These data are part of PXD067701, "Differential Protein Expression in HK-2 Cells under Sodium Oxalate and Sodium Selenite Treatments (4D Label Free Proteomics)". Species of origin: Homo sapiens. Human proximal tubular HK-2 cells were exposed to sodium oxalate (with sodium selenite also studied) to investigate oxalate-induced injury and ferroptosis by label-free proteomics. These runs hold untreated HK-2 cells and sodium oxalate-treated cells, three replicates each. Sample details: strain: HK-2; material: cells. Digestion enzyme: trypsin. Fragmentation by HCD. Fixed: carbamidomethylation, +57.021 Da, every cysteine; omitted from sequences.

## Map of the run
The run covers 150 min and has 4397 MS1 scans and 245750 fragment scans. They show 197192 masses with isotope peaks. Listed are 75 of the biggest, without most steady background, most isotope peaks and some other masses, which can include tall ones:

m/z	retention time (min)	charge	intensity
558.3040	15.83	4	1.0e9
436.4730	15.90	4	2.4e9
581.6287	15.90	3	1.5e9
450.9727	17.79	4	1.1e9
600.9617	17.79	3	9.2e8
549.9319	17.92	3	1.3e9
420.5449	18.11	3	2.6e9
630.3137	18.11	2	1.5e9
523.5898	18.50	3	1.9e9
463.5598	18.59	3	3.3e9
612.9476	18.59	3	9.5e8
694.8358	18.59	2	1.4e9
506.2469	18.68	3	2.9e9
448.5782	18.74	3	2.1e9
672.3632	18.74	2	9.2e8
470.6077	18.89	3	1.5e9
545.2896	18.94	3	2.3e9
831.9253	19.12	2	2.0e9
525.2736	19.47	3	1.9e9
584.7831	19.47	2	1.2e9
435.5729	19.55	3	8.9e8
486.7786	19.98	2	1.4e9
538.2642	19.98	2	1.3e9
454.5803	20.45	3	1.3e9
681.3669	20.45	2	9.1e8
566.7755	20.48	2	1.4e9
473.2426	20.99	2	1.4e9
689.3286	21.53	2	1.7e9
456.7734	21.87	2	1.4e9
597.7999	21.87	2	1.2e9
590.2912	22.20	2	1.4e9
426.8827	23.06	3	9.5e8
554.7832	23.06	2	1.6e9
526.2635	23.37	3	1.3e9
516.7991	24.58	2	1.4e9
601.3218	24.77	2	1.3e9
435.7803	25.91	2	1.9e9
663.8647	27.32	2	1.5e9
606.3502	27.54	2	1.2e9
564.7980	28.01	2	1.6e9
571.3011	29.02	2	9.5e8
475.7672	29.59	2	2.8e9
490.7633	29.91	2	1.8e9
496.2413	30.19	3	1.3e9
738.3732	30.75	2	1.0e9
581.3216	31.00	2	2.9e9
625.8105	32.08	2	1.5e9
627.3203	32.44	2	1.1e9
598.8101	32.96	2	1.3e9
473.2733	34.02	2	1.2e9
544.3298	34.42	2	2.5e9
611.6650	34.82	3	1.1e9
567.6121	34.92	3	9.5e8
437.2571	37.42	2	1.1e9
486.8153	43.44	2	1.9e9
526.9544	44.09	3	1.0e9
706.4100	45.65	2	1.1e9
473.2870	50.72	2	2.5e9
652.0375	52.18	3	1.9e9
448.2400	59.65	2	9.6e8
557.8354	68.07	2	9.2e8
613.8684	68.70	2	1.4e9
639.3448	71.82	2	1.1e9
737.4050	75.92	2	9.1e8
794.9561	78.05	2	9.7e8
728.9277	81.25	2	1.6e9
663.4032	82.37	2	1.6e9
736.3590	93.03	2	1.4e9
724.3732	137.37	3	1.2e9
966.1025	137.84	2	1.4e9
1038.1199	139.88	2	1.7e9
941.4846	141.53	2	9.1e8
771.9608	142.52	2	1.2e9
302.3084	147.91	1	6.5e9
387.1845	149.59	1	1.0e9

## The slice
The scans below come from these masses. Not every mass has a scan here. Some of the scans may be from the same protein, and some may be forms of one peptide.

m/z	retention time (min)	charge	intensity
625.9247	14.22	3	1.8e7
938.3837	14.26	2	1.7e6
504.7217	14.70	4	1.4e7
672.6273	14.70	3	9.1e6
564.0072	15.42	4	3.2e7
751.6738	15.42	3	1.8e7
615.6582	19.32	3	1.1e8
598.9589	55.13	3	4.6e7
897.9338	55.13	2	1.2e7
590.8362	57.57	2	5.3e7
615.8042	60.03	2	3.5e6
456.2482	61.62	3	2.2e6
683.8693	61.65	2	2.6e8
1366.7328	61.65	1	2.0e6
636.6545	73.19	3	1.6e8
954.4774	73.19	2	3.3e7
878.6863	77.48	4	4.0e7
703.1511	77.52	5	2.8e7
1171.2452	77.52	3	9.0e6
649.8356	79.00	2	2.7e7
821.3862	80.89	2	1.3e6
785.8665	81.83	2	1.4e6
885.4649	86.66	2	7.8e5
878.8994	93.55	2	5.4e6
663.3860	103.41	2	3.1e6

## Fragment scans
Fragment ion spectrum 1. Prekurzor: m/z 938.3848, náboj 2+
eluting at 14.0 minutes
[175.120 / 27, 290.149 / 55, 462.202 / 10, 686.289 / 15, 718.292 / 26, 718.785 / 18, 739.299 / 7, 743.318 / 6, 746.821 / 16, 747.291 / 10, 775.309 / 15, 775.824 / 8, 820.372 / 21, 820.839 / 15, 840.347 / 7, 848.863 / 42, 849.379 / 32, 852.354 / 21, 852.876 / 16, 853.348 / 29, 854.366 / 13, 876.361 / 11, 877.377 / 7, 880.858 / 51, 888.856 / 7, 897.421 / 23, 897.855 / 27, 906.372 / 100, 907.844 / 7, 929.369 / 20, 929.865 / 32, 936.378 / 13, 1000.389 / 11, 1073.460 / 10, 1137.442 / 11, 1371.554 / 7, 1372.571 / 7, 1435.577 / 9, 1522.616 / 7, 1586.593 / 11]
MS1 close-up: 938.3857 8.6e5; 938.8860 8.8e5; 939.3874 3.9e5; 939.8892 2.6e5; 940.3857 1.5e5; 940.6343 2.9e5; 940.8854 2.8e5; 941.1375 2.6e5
Sequence: DGPGGGPGGSHM(ox)GGNYGDDR
Conf.: near certain, 99%
Also possible: none found
Protein: RNA-binding protein FUS (FUS, P35637)
Assignments:
[175.120 / 27 y1, 290.149 / 55 y2, 462.202 / 10 y4, 686.289 / 15 y14-CH4SO 2+, 718.292 / 26 y14 2+, 718.785 / 18 none, 739.299 / 7 b10, 743.318 / 6 y16-CH4SO 2+, 746.821 / 16 none, 747.291 / 10 none, 775.309 / 15 y16 2+, 775.824 / 8 none, 820.372 / 21 none, 820.839 / 15 none, 840.347 / 7 none, 848.863 / 42 y19-CH4SO 2+, 849.379 / 32 none, 852.354 / 21 y18 2+, 852.876 / 16 none, 853.348 / 29 y8, 854.366 / 13 none, 876.361 / 11 b11, 877.377 / 7 none, 880.858 / 51 y19 2+, 888.856 / 7 none, 897.421 / 23 none, 897.855 / 27 none, 906.372 / 100 p-CH4SO 2+, 907.844 / 7 none, 929.369 / 20 p-H2O 2+, 929.865 / 32 p-NH3 2+, 936.378 / 13 none, 1000.389 / 11 y9, 1073.460 / 10 none, 1137.442 / 11 b14, 1371.554 / 7 none, 1372.571 / 7 none, 1435.577 / 9 y14, 1522.616 / 7 none, 1586.593 / 11 b18]

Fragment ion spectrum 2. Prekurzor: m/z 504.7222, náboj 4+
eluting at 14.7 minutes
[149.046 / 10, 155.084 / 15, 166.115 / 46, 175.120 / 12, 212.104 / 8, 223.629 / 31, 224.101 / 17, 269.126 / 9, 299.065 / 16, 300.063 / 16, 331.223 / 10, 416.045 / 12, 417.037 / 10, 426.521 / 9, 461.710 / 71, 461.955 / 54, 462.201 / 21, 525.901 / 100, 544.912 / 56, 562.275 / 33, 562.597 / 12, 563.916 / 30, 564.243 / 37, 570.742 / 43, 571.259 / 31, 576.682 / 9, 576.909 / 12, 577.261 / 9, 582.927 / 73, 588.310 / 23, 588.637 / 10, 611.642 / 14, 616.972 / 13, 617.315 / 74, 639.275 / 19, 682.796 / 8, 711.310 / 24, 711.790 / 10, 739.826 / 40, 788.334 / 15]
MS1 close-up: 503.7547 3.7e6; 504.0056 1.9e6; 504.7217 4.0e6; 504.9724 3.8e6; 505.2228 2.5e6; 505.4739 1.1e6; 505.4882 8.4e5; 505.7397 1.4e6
Sequence: DGPGGGPGGSHMGGNYGDDRR
Conf.: near certain, 99%
Also possible: none found
Protein: RNA-binding protein FUS (FUS, P35637)
Assignments:
[149.046 / 10 none, 155.084 / 15 int GP, 166.115 / 46 y2 2+, 175.120 / 12 y1, 212.104 / 8 int GPG, 223.629 / 31 y3 2+, 224.101 / 17 none, 269.126 / 9 int GPGG, 299.065 / 16 none, 300.063 / 16 none, 331.223 / 10 y2, 416.045 / 12 none, 417.037 / 10 none, 426.521 / 9 y11 3+, 461.710 / 71 y19 4+, 461.955 / 54 none, 462.201 / 21 none, 525.901 / 100 y15 3+, 544.912 / 56 y16 3+, 562.275 / 33 none, 562.597 / 12 none, 563.916 / 30 y17 3+, 564.243 / 37 none, 570.742 / 43 y10 2+, 571.259 / 31 none, 576.682 / 9 none, 576.909 / 12 none, 577.261 / 9 none, 582.927 / 73 y18 3+, 588.310 / 23 none, 588.637 / 10 none, 611.642 / 14 none, 616.972 / 13 none, 617.315 / 74 none, 639.275 / 19 y11 2+, 682.796 / 8 y12 2+, 711.310 / 24 y13 2+, 711.790 / 10 none, 739.826 / 40 y14 2+, 788.334 / 15 y15 2+]

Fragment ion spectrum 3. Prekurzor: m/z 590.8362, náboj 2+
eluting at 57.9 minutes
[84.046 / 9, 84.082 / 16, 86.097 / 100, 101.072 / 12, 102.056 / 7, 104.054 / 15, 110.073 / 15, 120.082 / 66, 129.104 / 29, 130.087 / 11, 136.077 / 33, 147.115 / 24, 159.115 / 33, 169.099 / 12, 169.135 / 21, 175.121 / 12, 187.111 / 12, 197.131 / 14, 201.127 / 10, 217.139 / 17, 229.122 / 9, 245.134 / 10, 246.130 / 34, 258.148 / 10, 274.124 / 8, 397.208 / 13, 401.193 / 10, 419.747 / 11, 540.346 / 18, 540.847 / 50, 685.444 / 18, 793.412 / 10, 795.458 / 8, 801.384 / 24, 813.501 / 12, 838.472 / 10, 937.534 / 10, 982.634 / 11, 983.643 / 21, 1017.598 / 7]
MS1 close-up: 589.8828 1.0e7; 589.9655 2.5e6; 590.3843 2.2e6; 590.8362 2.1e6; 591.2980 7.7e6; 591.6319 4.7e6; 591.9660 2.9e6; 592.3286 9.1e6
Sequence: YGFQNALIVR
Conf.: likely, 70%
Also possible: none found
Protein: Albumin (ALB, P02769, Bos taurus), a common contaminant, if the peptide is right
Assignments:
[84.046 / 9 imm Q-NH3, 84.082 / 16 none, 86.097 / 100 imm L/I, 101.072 / 12 imm Q, 102.056 / 7 none, 104.054 / 15 none, 110.073 / 15 none, 120.082 / 66 imm F, 129.104 / 29 none, 130.087 / 11 none, 136.077 / 33 imm Y, 147.115 / 24 none, 159.115 / 33 none, 169.099 / 12 none, 169.135 / 21 none, 175.121 / 12 y1, 187.111 / 12 none, 197.131 / 14 none, 201.127 / 10 none, 217.139 / 17 none, 229.122 / 9 none, 245.134 / 10 none, 246.130 / 34 none, 258.148 / 10 none, 274.124 / 8 none, 397.208 / 13 none, 401.193 / 10 none, 419.747 / 11 none, 540.346 / 18 none, 540.847 / 50 none, 685.444 / 18 y6, 793.412 / 10 none, 795.458 / 8 none, 801.384 / 24 none, 813.501 / 12 y7, 838.472 / 10 none, 937.534 / 10 none, 982.634 / 11 none, 983.643 / 21 none, 1017.598 / 7 y9]

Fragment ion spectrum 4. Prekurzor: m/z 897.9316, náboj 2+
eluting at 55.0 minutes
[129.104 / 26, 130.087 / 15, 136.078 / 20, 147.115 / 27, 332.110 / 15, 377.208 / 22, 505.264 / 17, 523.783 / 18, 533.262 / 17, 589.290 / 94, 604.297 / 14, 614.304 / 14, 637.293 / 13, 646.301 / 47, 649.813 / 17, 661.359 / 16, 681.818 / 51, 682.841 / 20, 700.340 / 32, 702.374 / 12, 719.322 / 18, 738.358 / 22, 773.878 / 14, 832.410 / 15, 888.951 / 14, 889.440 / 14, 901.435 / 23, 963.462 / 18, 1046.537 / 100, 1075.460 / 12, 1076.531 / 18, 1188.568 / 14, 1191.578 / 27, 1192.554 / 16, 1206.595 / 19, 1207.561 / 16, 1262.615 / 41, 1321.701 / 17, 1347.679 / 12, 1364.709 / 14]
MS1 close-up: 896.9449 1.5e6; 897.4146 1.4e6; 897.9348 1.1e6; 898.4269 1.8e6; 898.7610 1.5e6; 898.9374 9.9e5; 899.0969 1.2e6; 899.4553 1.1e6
Sequence: FTFHADICTLPDTEK
Conf.: near certain, 99%
Also possible: none found
Protein: Albumin (ALB, P02769, Bos taurus), a common contaminant
Assignments:
[129.104 / 26 y1-H2O, 130.087 / 15 y1-NH3, 136.078 / 20 none, 147.115 / 27 y1, 332.110 / 15 none, 377.208 / 22 y3, 505.264 / 17 a4, 523.783 / 18 none, 533.262 / 17 b4, 589.290 / 94 y5, 604.297 / 14 b5, 614.304 / 14 none, 637.293 / 13 none, 646.301 / 47 none, 649.813 / 17 none, 661.359 / 16 none, 681.818 / 51 none, 682.841 / 20 none, 700.340 / 32 y12 2+, 702.374 / 12 y6, 719.322 / 18 b6, 738.358 / 22 none, 773.878 / 14 y13 2+, 832.410 / 15 b7, 888.951 / 14 none, 889.440 / 14 none, 901.435 / 23 none, 963.462 / 18 y8, 1046.537 / 100 none, 1075.460 / 12 none, 1076.531 / 18 y9, 1188.568 / 14 b10-H2O, 1191.578 / 27 y10, 1192.554 / 16 none, 1206.595 / 19 b10, 1207.561 / 16 none, 1262.615 / 41 y11, 1321.701 / 17 none, 1347.679 / 12 none, 1364.709 / 14 none]

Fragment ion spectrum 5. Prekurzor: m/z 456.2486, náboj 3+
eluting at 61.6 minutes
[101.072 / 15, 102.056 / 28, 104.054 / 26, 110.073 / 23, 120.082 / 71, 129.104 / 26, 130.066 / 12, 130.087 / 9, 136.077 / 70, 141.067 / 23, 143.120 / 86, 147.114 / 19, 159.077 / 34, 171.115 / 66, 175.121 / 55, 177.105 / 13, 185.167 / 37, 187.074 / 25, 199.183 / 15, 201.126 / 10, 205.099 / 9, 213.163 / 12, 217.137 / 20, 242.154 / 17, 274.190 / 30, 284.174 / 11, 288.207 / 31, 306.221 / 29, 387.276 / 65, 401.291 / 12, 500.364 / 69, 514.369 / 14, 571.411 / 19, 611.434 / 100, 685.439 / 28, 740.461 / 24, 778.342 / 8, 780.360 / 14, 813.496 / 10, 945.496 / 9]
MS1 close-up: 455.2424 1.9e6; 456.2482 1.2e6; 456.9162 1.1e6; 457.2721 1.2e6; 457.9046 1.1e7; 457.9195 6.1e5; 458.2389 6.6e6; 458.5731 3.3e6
Sequence: GEYGFQNALIVR
Conf.: near certain, 99%
Also possible: none found
Protein: Albumin (ALB, P02769, Bos taurus), a common contaminant
Assignments:
[101.072 / 15 imm Q, 102.056 / 28 imm E, 104.054 / 26 none, 110.073 / 23 none, 120.082 / 71 imm F, 129.104 / 26 none, 130.066 / 12 none, 130.087 / 9 none, 136.077 / 70 imm Y, 141.067 / 23 none, 143.120 / 86 none, 147.114 / 19 none, 159.077 / 34 a2, 171.115 / 66 none, 175.121 / 55 y1, 177.105 / 13 none, 185.167 / 37 none, 187.074 / 25 b2, 199.183 / 15 none, 201.126 / 10 none, 205.099 / 9 none, 213.163 / 12 none, 217.137 / 20 none, 242.154 / 17 none, 274.190 / 30 y2, 284.174 / 11 none, 288.207 / 31 none, 306.221 / 29 none, 387.276 / 65 y3, 401.291 / 12 none, 500.364 / 69 y4, 514.369 / 14 none, 571.411 / 19 none, 611.434 / 100 none, 685.439 / 28 y6, 740.461 / 24 none, 778.342 / 8 none, 780.360 / 14 none, 813.496 / 10 y7, 945.496 / 9 none]

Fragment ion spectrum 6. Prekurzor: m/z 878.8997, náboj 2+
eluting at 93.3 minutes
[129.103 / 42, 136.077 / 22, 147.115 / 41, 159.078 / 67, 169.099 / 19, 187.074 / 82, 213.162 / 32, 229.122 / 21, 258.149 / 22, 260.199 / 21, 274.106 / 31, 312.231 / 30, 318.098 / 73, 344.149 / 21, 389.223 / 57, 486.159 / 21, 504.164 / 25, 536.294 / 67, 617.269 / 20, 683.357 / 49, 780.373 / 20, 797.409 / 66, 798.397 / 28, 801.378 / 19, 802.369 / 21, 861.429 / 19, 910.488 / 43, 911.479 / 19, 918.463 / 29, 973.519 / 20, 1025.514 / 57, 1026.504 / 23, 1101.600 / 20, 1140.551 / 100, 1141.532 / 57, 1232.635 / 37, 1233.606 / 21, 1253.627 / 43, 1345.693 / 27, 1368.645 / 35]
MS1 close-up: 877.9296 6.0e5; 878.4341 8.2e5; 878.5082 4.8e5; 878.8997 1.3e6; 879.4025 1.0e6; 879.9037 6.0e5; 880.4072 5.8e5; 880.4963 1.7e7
Sequence: DASDDLDDLNFFNQK
Conf.: near certain, 99%
Also possible: none found
Protein: Eukaryotic translation initiation factor 2 subunit 2 (EIF2S2, P20042)
Assignments:
[129.103 / 42 y1-H2O, 136.077 / 22 none, 147.115 / 41 y1, 159.078 / 67 a2, 169.099 / 19 none, 187.074 / 82 b2, 213.162 / 32 none, 229.122 / 21 int DL, 258.149 / 22 y2-NH3, 260.199 / 21 none, 274.106 / 31 b3, 312.231 / 30 none, 318.098 / 73 int SDD, 344.149 / 21 int DDL, 389.223 / 57 y3, 486.159 / 21 b5-H2O, 504.164 / 25 b5, 536.294 / 67 y4, 617.269 / 20 none, 683.357 / 49 y5, 780.373 / 20 y6-NH3, 797.409 / 66 y6, 798.397 / 28 none, 801.378 / 19 none, 802.369 / 21 none, 861.429 / 19 none, 910.488 / 43 y7, 911.479 / 19 none, 918.463 / 29 none, 973.519 / 20 none, 1025.514 / 57 y8, 1026.504 / 23 none, 1101.600 / 20 none, 1140.551 / 100 y9, 1141.532 / 57 none, 1232.635 / 37 none, 1233.606 / 21 none, 1253.627 / 43 y10, 1345.693 / 27 none, 1368.645 / 35 y11]

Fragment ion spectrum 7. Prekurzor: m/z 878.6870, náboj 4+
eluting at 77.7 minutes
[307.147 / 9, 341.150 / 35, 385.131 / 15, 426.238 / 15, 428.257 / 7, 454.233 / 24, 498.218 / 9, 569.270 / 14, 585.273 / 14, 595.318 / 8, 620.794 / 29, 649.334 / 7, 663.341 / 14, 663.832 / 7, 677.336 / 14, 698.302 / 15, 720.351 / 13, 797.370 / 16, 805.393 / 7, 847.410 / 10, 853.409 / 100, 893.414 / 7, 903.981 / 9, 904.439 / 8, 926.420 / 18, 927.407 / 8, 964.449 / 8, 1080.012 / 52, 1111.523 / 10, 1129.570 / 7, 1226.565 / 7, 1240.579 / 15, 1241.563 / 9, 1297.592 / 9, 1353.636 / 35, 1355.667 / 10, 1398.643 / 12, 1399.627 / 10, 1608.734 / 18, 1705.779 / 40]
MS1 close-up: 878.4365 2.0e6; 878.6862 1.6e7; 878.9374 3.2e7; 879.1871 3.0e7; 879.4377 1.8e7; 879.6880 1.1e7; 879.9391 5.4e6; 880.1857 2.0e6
Sequence: SHCIAEVEKDAIPENLPPLTADFAEDKDVCK
Conf.: near certain, 99%
Also possible: none found
Protein: Albumin (ALB, P02769, Bos taurus), a common contaminant
Assignments:
[307.147 / 9 y2, 341.150 / 35 int PEN, 385.131 / 15 b3, 426.238 / 15 none, 428.257 / 7 int KDAI, 454.233 / 24 int IPEN, 498.218 / 9 b4, 569.270 / 14 y15 3+, 585.273 / 14 b10 2+, 595.318 / 8 int PPLTAD, 620.794 / 29 b11 2+, 649.334 / 7 y5, 663.341 / 14 none, 663.832 / 7 none, 677.336 / 14 b12 2+, 698.302 / 15 b6, 720.351 / 13 y19 3+, 797.370 / 16 b7, 805.393 / 7 none, 847.410 / 10 b15 2+, 853.409 / 100 y15 2+, 893.414 / 7 y7, 903.981 / 9 none, 904.439 / 8 none, 926.420 / 18 b8, 927.407 / 8 none, 964.449 / 8 y8, 1080.012 / 52 y19 2+, 1111.523 / 10 y9, 1129.570 / 7 none, 1226.565 / 7 y10, 1240.579 / 15 b11, 1241.563 / 9 none, 1297.592 / 9 y11, 1353.636 / 35 b12, 1355.667 / 10 none, 1398.643 / 12 y12, 1399.627 / 10 none, 1608.734 / 18 none, 1705.779 / 40 none]

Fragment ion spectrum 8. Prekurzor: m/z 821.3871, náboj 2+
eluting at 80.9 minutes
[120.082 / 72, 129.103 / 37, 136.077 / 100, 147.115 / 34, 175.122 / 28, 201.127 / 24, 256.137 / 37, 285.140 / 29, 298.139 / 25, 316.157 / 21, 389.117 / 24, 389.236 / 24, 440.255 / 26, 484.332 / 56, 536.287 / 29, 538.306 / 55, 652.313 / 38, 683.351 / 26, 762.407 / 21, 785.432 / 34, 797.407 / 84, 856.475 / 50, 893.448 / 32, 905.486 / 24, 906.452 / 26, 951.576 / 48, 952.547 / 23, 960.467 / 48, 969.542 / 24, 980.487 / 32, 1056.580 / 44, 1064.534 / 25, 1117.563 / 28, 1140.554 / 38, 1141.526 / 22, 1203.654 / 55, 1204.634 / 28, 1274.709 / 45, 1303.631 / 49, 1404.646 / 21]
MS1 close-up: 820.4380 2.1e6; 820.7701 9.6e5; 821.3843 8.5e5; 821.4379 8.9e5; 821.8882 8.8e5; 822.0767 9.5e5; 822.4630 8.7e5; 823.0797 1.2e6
Relative to scan 6, this peptide measures about 115.03 Da lighter. The peaks in common include scan 6's y1, y4, y5, y6 and y9.
Sequence: ASDDLDDLNFFNQK
Conf.: very likely, 90%
Also possible: none found
Protein: Eukaryotic translation initiation factor 2 subunit 2 (EIF2S2, P20042)
Assignments:
[120.082 / 72 imm F, 129.103 / 37 y1-H2O, 136.077 / 100 none, 147.115 / 34 y1, 175.122 / 28 none, 201.127 / 24 none, 256.137 / 37 none, 285.140 / 29 none, 298.139 / 25 none, 316.157 / 21 none, 389.117 / 24 none, 389.236 / 24 none, 440.255 / 26 none, 484.332 / 56 none, 536.287 / 29 y4, 538.306 / 55 none, 652.313 / 38 none, 683.351 / 26 y5, 762.407 / 21 none, 785.432 / 34 none, 797.407 / 84 y6, 856.475 / 50 none, 893.448 / 32 y7-NH3, 905.486 / 24 none, 906.452 / 26 none, 951.576 / 48 none, 952.547 / 23 none, 960.467 / 48 none, 969.542 / 24 none, 980.487 / 32 none, 1056.580 / 44 none, 1064.534 / 25 none, 1117.563 / 28 none, 1140.554 / 38 y9, 1141.526 / 22 none, 1203.654 / 55 none, 1204.634 / 28 none, 1274.709 / 45 none, 1303.631 / 49 none, 1404.646 / 21 none]

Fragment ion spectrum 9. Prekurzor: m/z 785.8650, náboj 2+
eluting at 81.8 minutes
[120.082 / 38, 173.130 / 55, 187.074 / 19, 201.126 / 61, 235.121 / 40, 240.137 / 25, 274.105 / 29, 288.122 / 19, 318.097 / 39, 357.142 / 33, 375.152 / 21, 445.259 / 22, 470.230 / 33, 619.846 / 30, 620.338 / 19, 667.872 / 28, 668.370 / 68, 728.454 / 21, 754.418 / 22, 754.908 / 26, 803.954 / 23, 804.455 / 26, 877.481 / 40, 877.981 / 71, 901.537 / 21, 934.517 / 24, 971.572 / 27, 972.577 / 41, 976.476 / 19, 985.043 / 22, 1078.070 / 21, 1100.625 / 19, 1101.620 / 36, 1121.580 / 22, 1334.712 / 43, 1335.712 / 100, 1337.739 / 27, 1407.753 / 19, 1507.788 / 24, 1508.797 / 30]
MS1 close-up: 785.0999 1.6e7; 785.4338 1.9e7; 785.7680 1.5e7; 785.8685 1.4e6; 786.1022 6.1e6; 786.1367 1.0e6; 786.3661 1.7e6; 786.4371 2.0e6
Sequence: no confident match

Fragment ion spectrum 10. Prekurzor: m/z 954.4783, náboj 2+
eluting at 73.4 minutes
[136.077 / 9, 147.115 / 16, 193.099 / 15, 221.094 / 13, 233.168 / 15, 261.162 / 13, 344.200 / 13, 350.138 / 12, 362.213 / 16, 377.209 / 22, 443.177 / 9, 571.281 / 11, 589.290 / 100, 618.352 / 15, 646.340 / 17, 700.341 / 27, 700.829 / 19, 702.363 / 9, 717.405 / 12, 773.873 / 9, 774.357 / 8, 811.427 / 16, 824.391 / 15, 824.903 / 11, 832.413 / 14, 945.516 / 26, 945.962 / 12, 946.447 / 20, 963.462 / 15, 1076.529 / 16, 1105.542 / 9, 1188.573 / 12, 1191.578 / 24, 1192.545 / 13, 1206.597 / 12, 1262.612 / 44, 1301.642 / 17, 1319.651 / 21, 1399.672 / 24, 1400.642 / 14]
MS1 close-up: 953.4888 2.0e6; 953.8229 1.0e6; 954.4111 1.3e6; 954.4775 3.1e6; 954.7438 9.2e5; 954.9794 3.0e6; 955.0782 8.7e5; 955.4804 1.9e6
Compared with scan 4, this peptide measures about 113.09 Da heavier. Shared peaks include that scan's y5, y6, y8, y9, y10, y11, y12 2+ and y13 2+. Shifted by that mass: that scan's b4 to 646.340 (b5 here), b6 to 832.413 (b7 here).
Sequence: LFTFHADICTLPDTEK
Conf.: near certain, 99%
Also possible: none found
Protein: Albumin (ALB, P02769, Bos taurus), a common contaminant
Assignments:
[136.077 / 9 none, 147.115 / 16 y1, 193.099 / 15 none, 221.094 / 13 none, 233.168 / 15 a2, 261.162 / 13 b2, 344.200 / 13 b3-H2O, 350.138 / 12 none, 362.213 / 16 b3, 377.209 / 22 y3, 443.177 / 9 none, 571.281 / 11 y5-H2O, 589.290 / 100 y5, 618.352 / 15 a5, 646.340 / 17 b5, 700.341 / 27 y12 2+, 700.829 / 19 none, 702.363 / 9 y6, 717.405 / 12 none, 773.873 / 9 y13 2+, 774.357 / 8 none, 811.427 / 16 none, 824.391 / 15 y14 2+, 824.903 / 11 none, 832.413 / 14 b7, 945.516 / 26 none, 945.962 / 12 p-NH3 2+, 946.447 / 20 y8-NH3, 963.462 / 15 y8, 1076.529 / 16 y9, 1105.542 / 9 b9, 1188.573 / 12 b10-H2O, 1191.578 / 24 y10, 1192.545 / 13 none, 1206.597 / 12 b10, 1262.612 / 44 y11, 1301.642 / 17 b11-H2O, 1319.651 / 21 b11, 1399.672 / 24 y12, 1400.642 / 14 none]

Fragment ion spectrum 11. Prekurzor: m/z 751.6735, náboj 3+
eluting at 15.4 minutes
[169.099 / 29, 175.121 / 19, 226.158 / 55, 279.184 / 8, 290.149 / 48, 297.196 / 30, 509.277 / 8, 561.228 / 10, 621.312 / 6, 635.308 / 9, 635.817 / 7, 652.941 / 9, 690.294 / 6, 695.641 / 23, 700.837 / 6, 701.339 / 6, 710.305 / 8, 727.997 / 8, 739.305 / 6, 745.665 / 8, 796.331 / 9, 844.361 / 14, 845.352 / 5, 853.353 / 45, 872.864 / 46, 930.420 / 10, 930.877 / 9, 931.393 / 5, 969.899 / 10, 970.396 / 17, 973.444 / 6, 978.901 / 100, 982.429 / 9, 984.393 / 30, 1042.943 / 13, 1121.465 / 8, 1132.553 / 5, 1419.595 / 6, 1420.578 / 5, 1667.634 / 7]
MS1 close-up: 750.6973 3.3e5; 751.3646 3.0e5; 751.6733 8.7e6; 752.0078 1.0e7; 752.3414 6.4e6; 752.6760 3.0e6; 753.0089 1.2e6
Compared with scan 1, the neutral mass is about 377.24 Da heavier. The peaks in common include scan 1's y1, y2 and y8.
Sequence: APKPDGPGGGPGGSHMGGNYGDDR
Conf.: near certain, 99%
Also possible: none found
Protein: RNA-binding protein FUS (FUS, P35637)
Assignments:
[169.099 / 29 b2, 175.121 / 19 y1, 226.158 / 55 int PK, 279.184 / 8 b3-H2O, 290.149 / 48 y2, 297.196 / 30 b3, 509.277 / 8 b5, 561.228 / 10 y10 2+, 621.312 / 6 none, 635.308 / 9 b15 2+, 635.817 / 7 none, 652.941 / 9 y21 3+, 690.294 / 6 none, 695.641 / 23 y22 3+, 700.837 / 6 b16 2+, 701.339 / 6 b16 2+ 13C, 710.305 / 8 y14 2+, 727.997 / 8 y23 3+, 739.305 / 6 y6, 745.665 / 8 p-H2O 3+, 796.331 / 9 y7, 844.361 / 14 y18 2+, 845.352 / 5 none, 853.353 / 45 y8, 872.864 / 46 y19 2+, 930.420 / 10 none, 930.877 / 9 none, 931.393 / 5 none, 969.899 / 10 y21-H2O 2+, 970.396 / 17 y21-NH3 2+, 973.444 / 6 none, 978.901 / 100 y21 2+, 982.429 / 9 b22 2+, 984.393 / 30 y9, 1042.943 / 13 y22 2+, 1121.465 / 8 y10, 1132.553 / 5 b14, 1419.595 / 6 y14, 1420.578 / 5 none, 1667.634 / 7 none]

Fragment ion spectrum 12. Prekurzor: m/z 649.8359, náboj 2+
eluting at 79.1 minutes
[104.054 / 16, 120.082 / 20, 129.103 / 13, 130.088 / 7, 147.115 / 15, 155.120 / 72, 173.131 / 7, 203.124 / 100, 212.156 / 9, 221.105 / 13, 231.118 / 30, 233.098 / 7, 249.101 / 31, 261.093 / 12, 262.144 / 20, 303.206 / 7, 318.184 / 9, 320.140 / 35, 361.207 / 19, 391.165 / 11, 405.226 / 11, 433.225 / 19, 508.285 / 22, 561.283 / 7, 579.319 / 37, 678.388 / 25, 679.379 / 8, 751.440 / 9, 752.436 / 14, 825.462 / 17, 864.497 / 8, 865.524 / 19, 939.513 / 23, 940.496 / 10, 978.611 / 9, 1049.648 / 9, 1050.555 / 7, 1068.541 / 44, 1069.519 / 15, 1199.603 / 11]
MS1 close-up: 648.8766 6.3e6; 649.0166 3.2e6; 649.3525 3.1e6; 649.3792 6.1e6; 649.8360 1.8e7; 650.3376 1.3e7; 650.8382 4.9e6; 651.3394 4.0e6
Sequence: VMENFVAFVDK
Conf.: near certain, 99%
Also possible: none found
Protein: Albumin (ALB, P02769, Bos taurus), a common contaminant
Assignments:
[104.054 / 16 imm M, 120.082 / 20 imm F, 129.103 / 13 y1-H2O, 130.088 / 7 y1-NH3, 147.115 / 15 y1, 155.120 / 72 none, 173.131 / 7 none, 203.124 / 100 a2, 212.156 / 9 none, 221.105 / 13 none, 231.118 / 30 b2, 233.098 / 7 int ME-CO, 249.101 / 31 none, 261.093 / 12 int ME, 262.144 / 20 y2, 303.206 / 7 none, 318.184 / 9 int FVA, 320.140 / 35 none, 361.207 / 19 y3, 391.165 / 11 int ENF, 405.226 / 11 none, 433.225 / 19 none, 508.285 / 22 y4, 561.283 / 7 none, 579.319 / 37 y5, 678.388 / 25 y6, 679.379 / 8 none, 751.440 / 9 none, 752.436 / 14 none, 825.462 / 17 y7, 864.497 / 8 none, 865.524 / 19 none, 939.513 / 23 y8, 940.496 / 10 none, 978.611 / 9 none, 1049.648 / 9 none, 1050.555 / 7 y9-H2O, 1068.541 / 44 y9, 1069.519 / 15 none, 1199.603 / 11 y10]

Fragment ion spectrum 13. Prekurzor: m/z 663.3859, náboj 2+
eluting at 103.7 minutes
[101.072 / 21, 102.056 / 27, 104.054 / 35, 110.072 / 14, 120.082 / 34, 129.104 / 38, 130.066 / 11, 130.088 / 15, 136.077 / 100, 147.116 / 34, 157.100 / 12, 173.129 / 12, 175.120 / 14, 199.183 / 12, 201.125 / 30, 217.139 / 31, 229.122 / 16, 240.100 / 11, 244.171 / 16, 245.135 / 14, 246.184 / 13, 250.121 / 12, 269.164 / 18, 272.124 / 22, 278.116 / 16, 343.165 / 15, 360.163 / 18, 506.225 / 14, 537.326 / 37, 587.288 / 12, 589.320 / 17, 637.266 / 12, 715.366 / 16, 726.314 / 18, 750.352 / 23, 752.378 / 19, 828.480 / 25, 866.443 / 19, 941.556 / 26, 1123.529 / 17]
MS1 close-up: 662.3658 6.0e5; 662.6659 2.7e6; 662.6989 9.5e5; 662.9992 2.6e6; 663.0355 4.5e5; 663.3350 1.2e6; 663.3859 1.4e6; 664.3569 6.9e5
Sequence: GVDILLTSPWPK
Conf.: very likely, 90%
Also possible: none found
Protein: CWF19-like protein 1 (CWF19L1, Q69YN2)
Assignments:
[101.072 / 21 none, 102.056 / 27 none, 104.054 / 35 none, 110.072 / 14 none, 120.082 / 34 none, 129.104 / 38 a2, 130.066 / 11 none, 130.088 / 15 y1-NH3, 136.077 / 100 none, 147.116 / 34 none, 157.100 / 12 b2, 173.129 / 12 none, 175.120 / 14 none, 199.183 / 12 none, 201.125 / 30 none, 217.139 / 31 none, 229.122 / 16 none, 240.100 / 11 none, 244.171 / 16 none, 245.135 / 14 none, 246.184 / 13 none, 250.121 / 12 none, 269.164 / 18 none, 272.124 / 22 b3, 278.116 / 16 none, 343.165 / 15 none, 360.163 / 18 none, 506.225 / 14 none, 537.326 / 37 none, 587.288 / 12 none, 589.320 / 17 none, 637.266 / 12 none, 715.366 / 16 y6, 726.314 / 18 none, 750.352 / 23 none, 752.378 / 19 none, 828.480 / 25 none, 866.443 / 19 none, 941.556 / 26 y8, 1123.529 / 17 none]

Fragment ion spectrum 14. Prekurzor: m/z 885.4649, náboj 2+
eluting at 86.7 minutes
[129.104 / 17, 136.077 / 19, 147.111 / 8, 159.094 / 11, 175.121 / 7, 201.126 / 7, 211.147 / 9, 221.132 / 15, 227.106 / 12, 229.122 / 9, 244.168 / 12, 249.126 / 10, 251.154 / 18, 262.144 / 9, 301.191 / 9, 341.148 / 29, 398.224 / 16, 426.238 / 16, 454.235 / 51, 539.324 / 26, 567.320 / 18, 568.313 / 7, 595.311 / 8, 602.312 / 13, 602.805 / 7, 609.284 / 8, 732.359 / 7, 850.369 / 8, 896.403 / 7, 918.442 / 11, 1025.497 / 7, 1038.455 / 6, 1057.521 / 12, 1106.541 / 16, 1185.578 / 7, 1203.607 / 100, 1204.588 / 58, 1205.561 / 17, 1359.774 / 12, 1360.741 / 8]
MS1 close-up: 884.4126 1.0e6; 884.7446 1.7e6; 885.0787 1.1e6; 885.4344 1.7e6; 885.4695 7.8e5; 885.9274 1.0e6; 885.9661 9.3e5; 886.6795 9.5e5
Sequence: IPENLPPLTADFAEDK
Conf.: near certain, 99%
Also possible: none found
Protein: Albumin (ALB, P02769, Bos taurus), a common contaminant
Assignments:
[129.104 / 17 y1-H2O, 136.077 / 19 none, 147.111 / 8 y1, 159.094 / 11 none, 175.121 / 7 none, 201.126 / 7 none, 211.147 / 9 b2, 221.132 / 15 none, 227.106 / 12 none, 229.122 / 9 none, 244.168 / 12 none, 249.126 / 10 none, 251.154 / 18 none, 262.144 / 9 y2, 301.191 / 9 none, 341.148 / 29 int PEN, 398.224 / 16 none, 426.238 / 16 a4, 454.235 / 51 b4, 539.324 / 26 a5, 567.320 / 18 b5, 568.313 / 7 none, 595.311 / 8 int PPLTAD, 602.312 / 13 y11 2+, 602.805 / 7 none, 609.284 / 8 y5, 732.359 / 7 none, 850.369 / 8 none, 896.403 / 7 y8, 918.442 / 11 none, 1025.497 / 7 none, 1038.455 / 6 none, 1057.521 / 12 none, 1106.541 / 16 y10, 1185.578 / 7 y11-H2O, 1203.607 / 100 y11, 1204.588 / 58 none, 1205.561 / 17 none, 1359.774 / 12 none, 1360.741 / 8 none]

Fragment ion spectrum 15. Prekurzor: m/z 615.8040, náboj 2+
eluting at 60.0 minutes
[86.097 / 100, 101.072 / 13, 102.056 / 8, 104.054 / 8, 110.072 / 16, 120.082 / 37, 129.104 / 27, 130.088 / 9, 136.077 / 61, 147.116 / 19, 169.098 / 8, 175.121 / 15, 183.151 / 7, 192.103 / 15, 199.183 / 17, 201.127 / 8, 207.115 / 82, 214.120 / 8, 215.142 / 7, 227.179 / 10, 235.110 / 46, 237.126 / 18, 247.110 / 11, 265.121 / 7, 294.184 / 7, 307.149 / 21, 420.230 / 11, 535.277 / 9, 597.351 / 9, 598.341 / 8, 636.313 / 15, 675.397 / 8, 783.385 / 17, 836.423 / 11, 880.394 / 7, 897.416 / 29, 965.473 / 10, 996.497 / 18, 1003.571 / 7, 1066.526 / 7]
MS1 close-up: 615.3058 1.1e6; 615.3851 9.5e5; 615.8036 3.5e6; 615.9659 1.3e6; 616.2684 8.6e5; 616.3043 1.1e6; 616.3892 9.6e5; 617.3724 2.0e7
Sequence: SFVNFTDICK
Conf.: near certain, 99%
Also possible: none found
Protein: Eukaryotic translation initiation factor 2 subunit 2 (EIF2S2, P20042)
Assignments:
[86.097 / 100 imm L/I, 101.072 / 13 none, 102.056 / 8 none, 104.054 / 8 none, 110.072 / 16 none, 120.082 / 37 imm F, 129.104 / 27 y1-H2O, 130.088 / 9 y1-NH3, 136.077 / 61 none, 147.116 / 19 y1, 169.098 / 8 none, 175.121 / 15 none, 183.151 / 7 none, 192.103 / 15 none, 199.183 / 17 none, 201.127 / 8 none, 207.115 / 82 a2, 214.120 / 8 int VN, 215.142 / 7 none, 227.179 / 10 none, 235.110 / 46 b2, 237.126 / 18 none, 247.110 / 11 none, 265.121 / 7 none, 294.184 / 7 none, 307.149 / 21 y2, 420.230 / 11 y3, 535.277 / 9 none, 597.351 / 9 none, 598.341 / 8 none, 636.313 / 15 y5, 675.397 / 8 none, 783.385 / 17 y6, 836.423 / 11 none, 880.394 / 7 y7-NH3, 897.416 / 29 y7, 965.473 / 10 none, 996.497 / 18 y8, 1003.571 / 7 none, 1066.526 / 7 none]

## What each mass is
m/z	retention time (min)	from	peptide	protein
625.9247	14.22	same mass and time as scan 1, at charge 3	DGPGGGPGGSHM(ox)GGNYGDDR	FUS
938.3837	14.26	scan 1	DGPGGGPGGSHM(ox)GGNYGDDR	FUS
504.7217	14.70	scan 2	DGPGGGPGGSHMGGNYGDDRR	FUS
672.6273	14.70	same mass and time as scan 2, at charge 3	DGPGGGPGGSHMGGNYGDDRR	FUS
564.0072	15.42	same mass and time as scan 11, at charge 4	APKPDGPGGGPGGSHMGGNYGDDR	FUS
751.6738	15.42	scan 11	APKPDGPGGGPGGSHMGGNYGDDR	FUS
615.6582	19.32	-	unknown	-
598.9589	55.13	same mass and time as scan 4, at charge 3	FTFHADICTLPDTEK	ALB of Bos taurus, a contaminant
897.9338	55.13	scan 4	FTFHADICTLPDTEK	ALB of Bos taurus, a contaminant
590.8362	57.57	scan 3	YGFQNALIVR (uncertain)	ALB of Bos taurus, a contaminant, if the peptide is right
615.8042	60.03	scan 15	SFVNFTDICK	EIF2S2
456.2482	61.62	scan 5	GEYGFQNALIVR	ALB of Bos taurus, a contaminant
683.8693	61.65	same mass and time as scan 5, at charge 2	GEYGFQNALIVR	ALB of Bos taurus, a contaminant
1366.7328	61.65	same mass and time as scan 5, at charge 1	GEYGFQNALIVR	ALB of Bos taurus, a contaminant
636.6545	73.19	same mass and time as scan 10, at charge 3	LFTFHADICTLPDTEK	ALB of Bos taurus, a contaminant
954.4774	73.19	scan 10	LFTFHADICTLPDTEK	ALB of Bos taurus, a contaminant
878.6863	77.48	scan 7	SHCIAEVEKDAIPENLPPLTADFAEDKDVCK	ALB of Bos taurus, a contaminant
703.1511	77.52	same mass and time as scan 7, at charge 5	SHCIAEVEKDAIPENLPPLTADFAEDKDVCK	ALB of Bos taurus, a contaminant
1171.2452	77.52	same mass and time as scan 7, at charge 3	SHCIAEVEKDAIPENLPPLTADFAEDKDVCK	ALB of Bos taurus, a contaminant
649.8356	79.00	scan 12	VMENFVAFVDK	ALB of Bos taurus, a contaminant
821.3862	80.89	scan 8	ASDDLDDLNFFNQK	EIF2S2
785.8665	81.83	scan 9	unknown	-
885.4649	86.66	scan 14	IPENLPPLTADFAEDK	ALB of Bos taurus, a contaminant
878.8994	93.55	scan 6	DASDDLDDLNFFNQK	EIF2S2
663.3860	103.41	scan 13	GVDILLTSPWPK	CWF19L1

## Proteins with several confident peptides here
- Scans 1, 2 and 11: 3 peptides of RNA-binding protein FUS (FUS, P35637). These scans cover residues 449-473 of its 526 residues.
- Scans 4, 5, 7, 10, 12 and 14: 6 peptides of Albumin (ALB, P02769, Bos taurus), a common contaminant. These scans cover residues 310-340, 422-433, 529-544 and 570-580 of its 607 residues. Scan 3 may belong here too.
- Scans 6, 8 and 15: 3 peptides of Eukaryotic translation initiation factor 2 subunit 2 (EIF2S2, P20042). These scans cover residues 65-79 and 218-227 of its 333 residues.